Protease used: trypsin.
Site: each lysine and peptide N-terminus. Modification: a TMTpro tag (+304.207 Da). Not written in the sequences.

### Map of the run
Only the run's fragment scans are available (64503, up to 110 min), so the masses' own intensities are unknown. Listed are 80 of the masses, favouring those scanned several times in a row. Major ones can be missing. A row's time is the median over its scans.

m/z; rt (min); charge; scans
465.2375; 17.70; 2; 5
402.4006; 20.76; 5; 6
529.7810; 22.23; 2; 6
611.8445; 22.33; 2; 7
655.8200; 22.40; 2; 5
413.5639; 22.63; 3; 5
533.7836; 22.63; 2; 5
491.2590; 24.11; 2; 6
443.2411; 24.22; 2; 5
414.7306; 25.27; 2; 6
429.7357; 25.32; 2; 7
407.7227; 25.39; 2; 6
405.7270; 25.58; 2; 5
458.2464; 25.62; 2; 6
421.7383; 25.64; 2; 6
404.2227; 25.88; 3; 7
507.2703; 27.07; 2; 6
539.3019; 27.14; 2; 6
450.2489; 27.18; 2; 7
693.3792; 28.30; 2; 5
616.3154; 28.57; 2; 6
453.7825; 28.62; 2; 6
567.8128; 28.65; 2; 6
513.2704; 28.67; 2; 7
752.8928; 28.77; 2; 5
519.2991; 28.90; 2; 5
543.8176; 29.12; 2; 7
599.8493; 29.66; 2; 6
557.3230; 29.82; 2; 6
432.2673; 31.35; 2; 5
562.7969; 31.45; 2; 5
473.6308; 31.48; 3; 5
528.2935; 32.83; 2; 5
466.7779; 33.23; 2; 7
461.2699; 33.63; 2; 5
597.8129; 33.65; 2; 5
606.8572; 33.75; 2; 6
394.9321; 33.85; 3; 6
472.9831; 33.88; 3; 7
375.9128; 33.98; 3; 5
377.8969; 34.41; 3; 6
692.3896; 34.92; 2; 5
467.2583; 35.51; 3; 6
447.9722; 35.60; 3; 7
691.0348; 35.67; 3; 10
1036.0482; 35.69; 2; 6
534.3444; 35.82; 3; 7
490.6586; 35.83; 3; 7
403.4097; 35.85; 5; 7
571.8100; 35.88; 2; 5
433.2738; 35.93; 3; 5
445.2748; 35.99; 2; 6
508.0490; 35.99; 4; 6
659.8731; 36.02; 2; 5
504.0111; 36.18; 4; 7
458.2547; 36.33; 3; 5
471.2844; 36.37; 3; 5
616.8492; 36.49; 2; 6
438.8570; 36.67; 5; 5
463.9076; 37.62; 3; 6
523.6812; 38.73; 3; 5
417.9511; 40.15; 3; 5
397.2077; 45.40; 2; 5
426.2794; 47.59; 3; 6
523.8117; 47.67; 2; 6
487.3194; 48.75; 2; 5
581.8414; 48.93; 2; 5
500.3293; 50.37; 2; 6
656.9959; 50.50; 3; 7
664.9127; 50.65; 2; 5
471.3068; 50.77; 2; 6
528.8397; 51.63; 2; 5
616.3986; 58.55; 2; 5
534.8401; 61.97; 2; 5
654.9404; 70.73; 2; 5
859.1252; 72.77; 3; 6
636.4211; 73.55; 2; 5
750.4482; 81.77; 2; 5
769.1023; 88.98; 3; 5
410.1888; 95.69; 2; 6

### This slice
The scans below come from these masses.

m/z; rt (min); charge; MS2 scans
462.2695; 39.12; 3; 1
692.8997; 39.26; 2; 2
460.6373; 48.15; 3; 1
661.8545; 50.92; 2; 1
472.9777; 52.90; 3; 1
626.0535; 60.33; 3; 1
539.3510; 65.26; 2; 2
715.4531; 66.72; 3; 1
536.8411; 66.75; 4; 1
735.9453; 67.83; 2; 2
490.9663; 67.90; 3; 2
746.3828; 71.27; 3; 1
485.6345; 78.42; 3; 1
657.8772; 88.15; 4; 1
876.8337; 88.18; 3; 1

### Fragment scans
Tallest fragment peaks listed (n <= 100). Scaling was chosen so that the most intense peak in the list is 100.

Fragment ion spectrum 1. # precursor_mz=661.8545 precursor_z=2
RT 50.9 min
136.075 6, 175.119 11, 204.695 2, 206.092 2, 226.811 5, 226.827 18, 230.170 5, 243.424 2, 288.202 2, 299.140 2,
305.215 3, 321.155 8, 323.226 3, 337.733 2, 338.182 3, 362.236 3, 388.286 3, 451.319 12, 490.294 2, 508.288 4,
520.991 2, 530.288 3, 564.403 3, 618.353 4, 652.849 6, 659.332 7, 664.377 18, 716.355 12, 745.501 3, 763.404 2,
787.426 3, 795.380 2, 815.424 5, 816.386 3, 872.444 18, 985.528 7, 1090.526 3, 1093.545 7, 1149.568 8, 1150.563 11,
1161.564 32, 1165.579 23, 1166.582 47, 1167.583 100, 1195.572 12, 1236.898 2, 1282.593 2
Peptide call: N[Ammonia-loss]GAEGVGLYR [favoured]
Labelled peaks:
mz,ion
136.075,Y immonium
175.119,y1
305.215,intact tag
321.155,y2-NH3
338.182,y2
508.288,y4
530.288,b3
652.849,p-H2O++
659.332,b4
664.377,y6
716.355,b5
787.426,a6
815.424,b6
872.444,b7
985.528,b8

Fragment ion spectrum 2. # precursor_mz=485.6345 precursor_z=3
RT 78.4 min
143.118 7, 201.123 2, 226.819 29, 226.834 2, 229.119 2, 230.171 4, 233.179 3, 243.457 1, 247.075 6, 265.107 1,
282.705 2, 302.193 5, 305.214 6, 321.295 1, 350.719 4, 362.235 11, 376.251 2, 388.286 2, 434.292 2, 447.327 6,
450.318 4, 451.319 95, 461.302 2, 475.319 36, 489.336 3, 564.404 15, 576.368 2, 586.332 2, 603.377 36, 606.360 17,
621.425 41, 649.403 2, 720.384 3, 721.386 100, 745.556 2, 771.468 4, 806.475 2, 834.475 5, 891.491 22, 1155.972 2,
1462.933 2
Peptide call: GLMDIGIK [secure]
Labelled peaks:
mz,ion
201.123,DI-CO internal
229.119,DI internal
247.075,MD internal
282.705,y2++
305.214,intact tag
362.235,b1
434.292,y1-NH3
447.327,a2
451.319,y1
475.319,b2
564.404,y2
606.360,b3
621.425,y3
721.386,b4
806.475,a5
834.475,b5
891.491,b6

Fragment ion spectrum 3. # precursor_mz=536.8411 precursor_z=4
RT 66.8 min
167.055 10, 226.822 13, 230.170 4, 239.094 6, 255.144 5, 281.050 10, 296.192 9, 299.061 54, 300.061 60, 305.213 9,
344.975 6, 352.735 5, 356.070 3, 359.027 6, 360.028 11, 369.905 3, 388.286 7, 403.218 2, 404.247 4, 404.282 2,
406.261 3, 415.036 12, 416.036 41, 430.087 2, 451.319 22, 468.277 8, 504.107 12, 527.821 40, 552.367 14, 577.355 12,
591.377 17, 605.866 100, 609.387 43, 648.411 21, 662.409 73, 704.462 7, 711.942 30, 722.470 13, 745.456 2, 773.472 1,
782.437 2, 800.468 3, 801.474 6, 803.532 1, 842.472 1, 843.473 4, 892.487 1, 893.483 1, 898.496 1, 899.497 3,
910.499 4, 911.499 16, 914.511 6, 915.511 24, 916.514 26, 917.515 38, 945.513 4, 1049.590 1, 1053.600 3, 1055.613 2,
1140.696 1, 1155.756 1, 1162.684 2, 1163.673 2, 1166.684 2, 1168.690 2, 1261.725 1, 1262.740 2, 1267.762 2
Peptide call: TTDKVGLVIGTK [secure]
Labelled peaks:
mz,ion
296.192,y3-H2O++
305.213,intact tag
352.735,y4-H2O++
406.261,b1
451.319,y1
527.821,b4++
552.367,y2
577.355,b5++
591.377,y3-H2O
605.866,b6++
609.387,y3
662.409,b7++
704.462,y4-H2O
711.942,b8++
722.470,y4
803.532,y5-H2O

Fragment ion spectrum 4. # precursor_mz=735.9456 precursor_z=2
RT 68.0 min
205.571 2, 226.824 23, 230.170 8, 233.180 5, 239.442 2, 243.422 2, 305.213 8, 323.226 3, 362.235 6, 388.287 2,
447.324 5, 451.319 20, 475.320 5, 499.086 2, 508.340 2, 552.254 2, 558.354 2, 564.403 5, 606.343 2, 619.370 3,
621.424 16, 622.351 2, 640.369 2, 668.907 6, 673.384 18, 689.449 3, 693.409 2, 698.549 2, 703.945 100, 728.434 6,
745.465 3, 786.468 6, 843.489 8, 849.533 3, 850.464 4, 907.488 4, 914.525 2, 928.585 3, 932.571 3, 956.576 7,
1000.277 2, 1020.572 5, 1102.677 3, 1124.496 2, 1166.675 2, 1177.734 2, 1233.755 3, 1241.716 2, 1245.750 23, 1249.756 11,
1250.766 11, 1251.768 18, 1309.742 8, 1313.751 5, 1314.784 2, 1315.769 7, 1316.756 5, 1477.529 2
Relative to scan 2, the neutral mass is about 15.99 Da heavier. Shared peaks include scan 2's b1, b2, y1, y2 and y3. Moved by the same mass: that scan's b3 to 622.351, b5 to 850.464, b6 to 907.488.
Peptide call: GLM[Oxidation]DIGIK [secure]
Labelled peaks:
mz,ion
305.213,intact tag
362.235,b1
447.324,a2
451.319,y1
475.320,b2
558.354,b3-CH4SO
564.403,y2
621.424,y3
622.351,b3
673.384,b4-CH4SO
703.945,p-CH4SO++
786.468,b5-CH4SO
843.489,b6-CH4SO
849.533,y5
850.464,b5
907.488,b6
932.571,y6-CH4SO
956.576,b7-CH4SO
1020.572,b7

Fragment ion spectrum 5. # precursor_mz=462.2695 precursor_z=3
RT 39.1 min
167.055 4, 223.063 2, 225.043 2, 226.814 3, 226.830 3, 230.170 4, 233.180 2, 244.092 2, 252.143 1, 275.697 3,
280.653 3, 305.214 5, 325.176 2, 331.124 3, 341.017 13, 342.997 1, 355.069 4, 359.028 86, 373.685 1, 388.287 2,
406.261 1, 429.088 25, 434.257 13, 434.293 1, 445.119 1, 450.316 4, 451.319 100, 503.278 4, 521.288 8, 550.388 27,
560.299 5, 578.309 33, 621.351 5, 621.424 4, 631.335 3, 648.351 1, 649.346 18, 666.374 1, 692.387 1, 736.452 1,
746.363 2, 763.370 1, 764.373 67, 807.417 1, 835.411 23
Peptide call: ESGADAVK [secure]
Labelled peaks:
mz,ion
244.092,GAD internal
275.697,y2++
305.214,intact tag
331.124,SGAD internal
406.261,a1
434.257,b1
434.293,y1-NH3
451.319,y1
503.278,b2-H2O
521.288,b2
550.388,y2
560.299,b3-H2O
578.309,b3
621.351,a4
621.424,y3
631.335,b4-H2O
649.346,b4
736.452,y4
746.363,b5-H2O
764.373,b5
807.417,a6
835.411,b6

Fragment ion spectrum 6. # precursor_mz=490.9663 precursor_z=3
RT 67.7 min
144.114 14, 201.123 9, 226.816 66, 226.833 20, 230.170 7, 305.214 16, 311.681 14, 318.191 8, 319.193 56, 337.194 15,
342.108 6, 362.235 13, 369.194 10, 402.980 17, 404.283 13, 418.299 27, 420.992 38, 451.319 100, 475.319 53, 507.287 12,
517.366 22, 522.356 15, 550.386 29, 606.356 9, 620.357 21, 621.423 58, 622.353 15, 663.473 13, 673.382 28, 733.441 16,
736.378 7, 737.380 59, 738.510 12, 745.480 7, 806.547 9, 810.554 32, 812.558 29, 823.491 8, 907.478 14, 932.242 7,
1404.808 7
Same neutral mass as scan 4, at another charge and at about the same time. Shared peaks include that scan's b1, b2, b3, b6, y1 and y3.
Peptide call: GLM[Oxidation]DIGIK [secure]
Labelled peaks:
mz,ion
305.214,intact tag
362.235,b1
451.319,y1
475.319,b2
621.423,y3
622.353,b3
673.382,b4-CH4SO
737.380,b4
907.478,b6

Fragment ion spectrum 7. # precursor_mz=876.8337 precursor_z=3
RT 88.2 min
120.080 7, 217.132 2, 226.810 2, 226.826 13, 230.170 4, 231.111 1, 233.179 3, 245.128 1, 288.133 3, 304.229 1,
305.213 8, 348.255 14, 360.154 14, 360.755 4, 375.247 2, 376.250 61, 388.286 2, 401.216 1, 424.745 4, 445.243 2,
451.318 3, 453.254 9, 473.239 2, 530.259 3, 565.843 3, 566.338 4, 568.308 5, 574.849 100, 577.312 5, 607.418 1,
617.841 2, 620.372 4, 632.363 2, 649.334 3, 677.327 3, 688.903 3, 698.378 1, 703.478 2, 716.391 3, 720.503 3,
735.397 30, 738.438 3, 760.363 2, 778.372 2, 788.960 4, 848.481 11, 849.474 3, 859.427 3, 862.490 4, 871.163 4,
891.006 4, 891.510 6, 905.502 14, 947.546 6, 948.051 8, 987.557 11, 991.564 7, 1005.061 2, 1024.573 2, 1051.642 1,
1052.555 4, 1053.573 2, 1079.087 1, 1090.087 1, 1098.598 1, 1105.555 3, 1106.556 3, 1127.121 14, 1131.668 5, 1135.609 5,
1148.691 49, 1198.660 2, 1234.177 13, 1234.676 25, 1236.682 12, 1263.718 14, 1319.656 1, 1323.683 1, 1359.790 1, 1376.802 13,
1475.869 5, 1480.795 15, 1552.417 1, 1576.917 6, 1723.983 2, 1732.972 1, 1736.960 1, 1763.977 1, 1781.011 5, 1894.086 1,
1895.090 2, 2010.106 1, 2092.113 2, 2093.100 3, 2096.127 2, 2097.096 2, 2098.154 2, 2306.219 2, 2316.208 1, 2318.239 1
Peptide call: APFDLGFTVIDPTTELRK [secure]
Labelled peaks:
mz,ion
120.080,F immonium
217.132,PF-CO internal
245.128,PF internal
305.213,intact tag
348.255,a1
360.154,PFD internal
360.755,y3++
376.250,b1
451.318,y1
473.239,PFDL internal
530.259,PFDLG internal
565.843,y7-H2O++
566.338,y7-NH3++
574.849,y7++
607.418,y2
620.372,b3
632.363,y8++
677.327,PFDLGF internal
688.903,y9++
698.378,PTTELR internal
703.478,y3-NH3
720.503,y3
735.397,b4
738.438,y10++
788.960,y11++
848.481,b5
862.490,y12++
871.163,p-NH3+++
891.006,y13++
891.510,y13++ iso1
905.502,b6
947.546,y14++
948.051,y14++ iso1
1005.061,y15++
1051.642,y6
1127.121,y17++
1131.668,y7-NH3
1135.609,b8-H2O
1148.691,y7
1234.676,b9-H2O
1263.718,y8
1376.802,y9
1475.869,y10
1480.795,b11
1576.917,y11
1723.983,y12
1763.977,y13-NH3
1781.011,y13
1894.086,y14
1895.090,y14 iso1

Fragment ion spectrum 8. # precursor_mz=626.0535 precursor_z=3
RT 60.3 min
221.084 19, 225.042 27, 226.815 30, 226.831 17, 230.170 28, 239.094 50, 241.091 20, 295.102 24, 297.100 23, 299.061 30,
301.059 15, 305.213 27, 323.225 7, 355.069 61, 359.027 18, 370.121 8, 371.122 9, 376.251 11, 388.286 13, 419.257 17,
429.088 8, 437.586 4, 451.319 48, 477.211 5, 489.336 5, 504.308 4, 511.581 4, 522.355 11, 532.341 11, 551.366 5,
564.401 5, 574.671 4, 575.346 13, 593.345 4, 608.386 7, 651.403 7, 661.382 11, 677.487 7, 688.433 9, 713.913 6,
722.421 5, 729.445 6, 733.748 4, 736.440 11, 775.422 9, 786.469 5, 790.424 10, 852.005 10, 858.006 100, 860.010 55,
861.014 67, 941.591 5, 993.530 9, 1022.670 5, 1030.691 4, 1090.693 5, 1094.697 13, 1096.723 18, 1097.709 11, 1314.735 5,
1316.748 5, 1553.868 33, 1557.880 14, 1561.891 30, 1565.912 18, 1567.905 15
Peptide call: NIENAFKK [probable]
Labelled peaks:
mz,ion
305.213,intact tag
419.257,b1
451.319,y1
532.341,b2
551.366,y4++
608.386,y5++
661.382,b3
729.445,y7++
775.422,b4
993.530,b6
1030.691,y3

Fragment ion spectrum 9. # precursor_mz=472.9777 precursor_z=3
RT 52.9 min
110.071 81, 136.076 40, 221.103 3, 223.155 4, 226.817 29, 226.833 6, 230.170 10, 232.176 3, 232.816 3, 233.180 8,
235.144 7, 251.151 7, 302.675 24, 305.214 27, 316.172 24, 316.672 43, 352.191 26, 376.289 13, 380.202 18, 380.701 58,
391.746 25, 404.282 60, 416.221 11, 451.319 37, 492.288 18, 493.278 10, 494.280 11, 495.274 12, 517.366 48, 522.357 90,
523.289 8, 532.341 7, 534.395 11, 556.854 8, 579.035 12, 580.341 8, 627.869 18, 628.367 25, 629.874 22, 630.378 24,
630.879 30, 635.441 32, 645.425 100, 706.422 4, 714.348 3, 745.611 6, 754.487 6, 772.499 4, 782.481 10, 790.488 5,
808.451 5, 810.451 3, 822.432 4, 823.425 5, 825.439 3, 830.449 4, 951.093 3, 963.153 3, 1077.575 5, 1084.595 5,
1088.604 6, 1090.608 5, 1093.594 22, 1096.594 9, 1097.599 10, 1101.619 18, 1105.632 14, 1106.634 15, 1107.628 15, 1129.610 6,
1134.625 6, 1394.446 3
Peptide call: VIQHLAK [secure]
Labelled peaks:
mz,ion
110.071,H immonium
305.214,intact tag
376.289,a1
391.746,b4++
404.282,b1
451.319,y1
517.366,b2
522.357,y2
635.441,y3
645.425,b3
754.487,y4-H2O
772.499,y4
782.481,b4

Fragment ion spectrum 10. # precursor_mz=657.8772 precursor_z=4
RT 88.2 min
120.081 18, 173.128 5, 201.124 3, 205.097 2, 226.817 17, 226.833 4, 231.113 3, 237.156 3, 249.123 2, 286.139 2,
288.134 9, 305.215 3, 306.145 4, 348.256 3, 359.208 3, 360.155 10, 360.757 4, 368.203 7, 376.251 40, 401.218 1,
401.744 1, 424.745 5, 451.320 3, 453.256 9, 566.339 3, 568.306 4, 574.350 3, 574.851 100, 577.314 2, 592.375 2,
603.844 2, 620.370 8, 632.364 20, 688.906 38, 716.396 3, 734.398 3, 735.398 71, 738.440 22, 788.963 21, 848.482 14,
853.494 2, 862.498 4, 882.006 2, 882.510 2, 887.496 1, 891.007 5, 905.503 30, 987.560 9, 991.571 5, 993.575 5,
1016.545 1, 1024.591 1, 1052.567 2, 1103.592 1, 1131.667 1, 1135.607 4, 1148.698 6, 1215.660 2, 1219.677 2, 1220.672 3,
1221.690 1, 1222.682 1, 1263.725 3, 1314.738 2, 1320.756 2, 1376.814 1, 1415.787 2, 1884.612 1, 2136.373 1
Same neutral mass as scan 7, at another charge and at about the same time. The peaks in common include scan 7's y8, y8++, y9, y9++, y10++, y11++, y12++ and y13++.
Peptide call: APFDLGFTVIDPTTELRK [secure]
Labelled peaks:
mz,ion
120.081,F immonium
173.128,TV-CO internal
201.124,TV internal
205.097,GF internal
231.113,FT-H2O internal
249.123,FT internal
286.139,DLG internal
288.134,GFT-H2O internal
305.215,intact tag
306.145,GFT internal
348.256,a1
360.155,PFD internal
360.757,y3++
376.251,b1
451.320,y1
566.339,y7-NH3++
574.851,y7++
592.375,a3
620.370,b3
632.364,y8++
688.906,y9++
735.398,b4
738.440,y10++
788.963,y11++
848.482,b5
853.494,y12-H2O++
862.498,y12++
882.006,y13-H2O++
882.510,y13-H2O++ iso1
887.496,b6-H2O
891.007,y13++
905.503,b6
1052.567,b7
1131.667,y7-NH3
1135.607,b8-H2O
1148.698,y7
1263.725,y8
1314.738,p++
1376.814,y9

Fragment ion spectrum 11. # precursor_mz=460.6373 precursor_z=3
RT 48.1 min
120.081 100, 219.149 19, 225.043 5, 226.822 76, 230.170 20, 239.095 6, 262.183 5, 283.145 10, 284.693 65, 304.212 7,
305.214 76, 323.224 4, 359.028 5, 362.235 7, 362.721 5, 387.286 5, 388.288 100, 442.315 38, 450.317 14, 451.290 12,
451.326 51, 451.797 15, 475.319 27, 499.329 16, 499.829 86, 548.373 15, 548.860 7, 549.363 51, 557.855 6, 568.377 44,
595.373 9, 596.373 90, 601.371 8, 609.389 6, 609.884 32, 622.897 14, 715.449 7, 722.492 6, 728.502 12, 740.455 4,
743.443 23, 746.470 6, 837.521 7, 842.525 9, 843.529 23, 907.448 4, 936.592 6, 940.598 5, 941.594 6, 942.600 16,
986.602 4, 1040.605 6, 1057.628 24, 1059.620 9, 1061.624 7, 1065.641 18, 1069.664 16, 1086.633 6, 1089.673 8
Peptide call: no confident match

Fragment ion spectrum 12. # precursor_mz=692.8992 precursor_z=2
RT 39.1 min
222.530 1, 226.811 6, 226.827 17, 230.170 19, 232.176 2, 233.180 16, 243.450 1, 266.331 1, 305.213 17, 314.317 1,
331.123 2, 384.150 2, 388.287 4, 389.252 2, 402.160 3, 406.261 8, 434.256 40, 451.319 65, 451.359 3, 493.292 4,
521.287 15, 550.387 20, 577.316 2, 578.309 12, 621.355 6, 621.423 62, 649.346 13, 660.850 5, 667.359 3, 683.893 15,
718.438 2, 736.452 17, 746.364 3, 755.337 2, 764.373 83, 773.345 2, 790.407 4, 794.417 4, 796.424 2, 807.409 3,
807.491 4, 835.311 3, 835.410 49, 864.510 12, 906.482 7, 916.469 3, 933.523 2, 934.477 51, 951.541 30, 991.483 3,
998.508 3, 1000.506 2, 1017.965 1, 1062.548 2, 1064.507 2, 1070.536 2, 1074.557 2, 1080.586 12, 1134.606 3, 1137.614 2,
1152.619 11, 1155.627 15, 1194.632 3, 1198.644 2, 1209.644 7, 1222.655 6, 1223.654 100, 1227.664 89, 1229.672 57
The same neutral mass as scan 5, in a different charge state and at about the same time. Shared peaks include that scan's b3, b4, b5, b6, y1, y2, y3 and y4.
Peptide call: ESGADAVK [secure]
Labelled peaks:
mz,ion
305.213,intact tag
331.123,SGAD internal
406.261,a1
434.256,b1
451.319,y1
493.292,a2
521.287,b2
550.387,y2
578.309,b3
621.355,a4
621.423,y3
649.346,b4
683.893,p-H2O++
718.438,y4-H2O
736.452,y4
746.364,b5-H2O
764.373,b5
807.491,y5
835.410,b6
864.510,y6
906.482,a7
916.469,b7-H2O
933.523,y7-H2O
934.477,b7
951.541,y7

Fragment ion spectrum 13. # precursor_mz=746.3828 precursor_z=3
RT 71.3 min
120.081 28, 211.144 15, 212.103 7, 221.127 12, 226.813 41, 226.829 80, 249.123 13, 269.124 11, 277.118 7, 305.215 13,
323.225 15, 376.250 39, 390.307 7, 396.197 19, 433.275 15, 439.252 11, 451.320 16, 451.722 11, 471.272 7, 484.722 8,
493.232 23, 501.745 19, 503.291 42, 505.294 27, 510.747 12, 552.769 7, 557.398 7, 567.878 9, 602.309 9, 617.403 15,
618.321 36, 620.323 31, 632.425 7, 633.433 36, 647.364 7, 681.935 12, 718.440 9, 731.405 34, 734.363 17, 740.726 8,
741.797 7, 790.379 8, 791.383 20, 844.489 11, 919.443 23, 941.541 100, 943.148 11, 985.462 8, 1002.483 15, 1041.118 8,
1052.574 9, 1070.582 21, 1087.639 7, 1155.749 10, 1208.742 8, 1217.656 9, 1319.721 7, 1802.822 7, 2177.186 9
Peptide call: AEDNGQTFEPLIDVQTR [secure]
Labelled peaks:
mz,ion
120.081,F immonium
211.144,PL internal
221.127,TF-CO internal
249.123,TF internal
277.118,FE internal
305.215,intact tag
376.250,b1
439.252,PLID internal
471.272,y8++
503.291,y4
505.294,b2
602.309,b3-H2O
618.321,y5
620.323,b3
731.405,y6
734.363,b4
791.383,b5
844.489,y7
919.443,b6
941.541,y8
1002.483,b7-H2O
1052.574,y9-H2O
1070.582,y9
1217.656,y10

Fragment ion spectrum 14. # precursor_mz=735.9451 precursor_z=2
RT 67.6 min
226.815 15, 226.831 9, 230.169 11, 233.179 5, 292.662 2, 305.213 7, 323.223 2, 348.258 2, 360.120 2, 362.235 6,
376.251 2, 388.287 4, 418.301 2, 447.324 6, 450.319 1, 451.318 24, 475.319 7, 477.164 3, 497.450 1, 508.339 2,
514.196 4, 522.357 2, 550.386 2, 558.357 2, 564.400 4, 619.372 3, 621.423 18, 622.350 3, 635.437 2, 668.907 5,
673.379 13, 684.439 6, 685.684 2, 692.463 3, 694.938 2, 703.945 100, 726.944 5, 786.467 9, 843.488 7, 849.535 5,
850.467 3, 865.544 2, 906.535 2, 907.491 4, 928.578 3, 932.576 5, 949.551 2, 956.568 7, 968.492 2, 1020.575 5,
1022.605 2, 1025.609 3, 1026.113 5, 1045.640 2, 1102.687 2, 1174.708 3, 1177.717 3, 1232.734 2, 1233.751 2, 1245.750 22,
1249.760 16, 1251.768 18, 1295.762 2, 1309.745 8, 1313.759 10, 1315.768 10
Same precursor as scan 4 and at about the same time. Shared peaks include scan 4's b3, b5, b6, b7, y1, y2, y3 and y5.
Peptide call: GLM[Oxidation]DIGIK [secure]
Labelled peaks:
mz,ion
305.213,intact tag
362.235,b1
447.324,a2
451.318,y1
475.319,b2
558.357,b3-CH4SO
564.400,y2
621.423,y3
622.350,b3
673.379,b4-CH4SO
703.945,p-CH4SO++
726.944,p-H2O++
786.467,b5-CH4SO
843.488,b6-CH4SO
849.535,y5
850.467,b5
907.491,b6
932.576,y6-CH4SO
956.568,b7-CH4SO
1020.575,b7

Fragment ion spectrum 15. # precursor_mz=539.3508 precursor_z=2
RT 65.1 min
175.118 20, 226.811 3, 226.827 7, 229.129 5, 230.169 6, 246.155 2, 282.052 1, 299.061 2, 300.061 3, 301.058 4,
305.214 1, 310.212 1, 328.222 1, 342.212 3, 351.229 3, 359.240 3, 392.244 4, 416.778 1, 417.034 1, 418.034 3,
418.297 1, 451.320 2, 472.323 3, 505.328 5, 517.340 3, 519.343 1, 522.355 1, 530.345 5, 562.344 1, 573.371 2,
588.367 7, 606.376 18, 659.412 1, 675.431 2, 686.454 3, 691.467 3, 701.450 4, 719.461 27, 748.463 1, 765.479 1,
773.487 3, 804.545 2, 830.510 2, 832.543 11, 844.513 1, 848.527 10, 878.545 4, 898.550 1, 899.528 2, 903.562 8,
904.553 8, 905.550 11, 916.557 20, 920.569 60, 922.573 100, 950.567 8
Peptide call: SLTLLAR [secure]
Labelled peaks:
mz,ion
175.118,y1
229.129,y2-NH3
246.155,y2
305.214,intact tag
310.212,LTL-H2O internal
328.222,LTL internal
342.212,y3-NH3
359.240,y3
392.244,b1
472.323,y4
505.328,b2
530.345,p-H2O++
573.371,y5
588.367,b3-H2O
606.376,b3
686.454,y6
691.467,a4
701.450,b4-H2O
719.461,b4
804.545,a5
832.543,b5

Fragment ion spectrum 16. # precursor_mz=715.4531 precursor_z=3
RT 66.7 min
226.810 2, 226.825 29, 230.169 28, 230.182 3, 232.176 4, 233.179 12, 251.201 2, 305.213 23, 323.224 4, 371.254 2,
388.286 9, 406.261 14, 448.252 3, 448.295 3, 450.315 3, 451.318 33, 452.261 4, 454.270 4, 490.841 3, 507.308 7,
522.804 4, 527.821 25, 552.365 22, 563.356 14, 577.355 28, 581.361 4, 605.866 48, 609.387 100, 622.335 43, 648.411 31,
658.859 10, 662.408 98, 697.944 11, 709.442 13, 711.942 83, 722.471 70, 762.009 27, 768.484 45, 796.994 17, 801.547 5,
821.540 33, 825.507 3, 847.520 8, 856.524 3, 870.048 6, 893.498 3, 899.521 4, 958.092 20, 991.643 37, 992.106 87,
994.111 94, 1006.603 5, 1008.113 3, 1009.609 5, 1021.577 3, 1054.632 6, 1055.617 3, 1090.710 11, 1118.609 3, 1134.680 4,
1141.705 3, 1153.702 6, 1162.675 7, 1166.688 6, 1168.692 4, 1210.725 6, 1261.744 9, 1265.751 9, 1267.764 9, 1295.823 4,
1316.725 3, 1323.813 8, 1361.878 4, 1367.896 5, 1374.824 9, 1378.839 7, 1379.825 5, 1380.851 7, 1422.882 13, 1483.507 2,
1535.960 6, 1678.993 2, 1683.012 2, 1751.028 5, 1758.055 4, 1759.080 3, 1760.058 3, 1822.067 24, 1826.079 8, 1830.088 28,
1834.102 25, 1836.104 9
The same neutral mass as scan 3, in a different charge state and at about the same time. The peaks in common include that scan's b5++, b6++, b7++, b8++, y1, y2, y3 and y4.
Peptide call: TTDKVGLVIGTK [secure]
Labelled peaks:
mz,ion
305.213,intact tag
406.261,b1
451.318,y1
507.308,b2
527.821,b4++
552.365,y2
577.355,b5++
605.866,b6++
609.387,y3
622.335,b3
662.408,b7++
709.442,p-H2O+++
711.942,b8++
722.471,y4
762.009,y9++
768.484,b9++
796.994,b10++
821.540,y5
847.520,b11++
870.048,y11++
991.643,y7
1054.632,b4
1090.710,y8
1153.702,b5
1210.725,b6
1323.813,b7
1422.882,b8
1535.960,b9

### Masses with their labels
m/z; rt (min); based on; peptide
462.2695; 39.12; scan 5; ESGADAVK
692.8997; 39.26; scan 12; ESGADAVK
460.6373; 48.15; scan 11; no label
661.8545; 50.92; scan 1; N[Ammonia-loss]GAEGVGLYR (uncertain)
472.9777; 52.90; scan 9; VIQHLAK
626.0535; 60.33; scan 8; NIENAFKK
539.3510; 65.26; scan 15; SLTLLAR
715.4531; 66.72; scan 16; TTDKVGLVIGTK
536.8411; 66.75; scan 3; TTDKVGLVIGTK
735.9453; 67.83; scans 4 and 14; GLM[Oxidation]DIGIK
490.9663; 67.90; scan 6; GLM[Oxidation]DIGIK
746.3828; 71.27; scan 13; AEDNGQTFEPLIDVQTR
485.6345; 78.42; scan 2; GLMDIGIK
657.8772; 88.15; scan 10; APFDLGFTVIDPTTELRK
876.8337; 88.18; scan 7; APFDLGFTVIDPTTELRK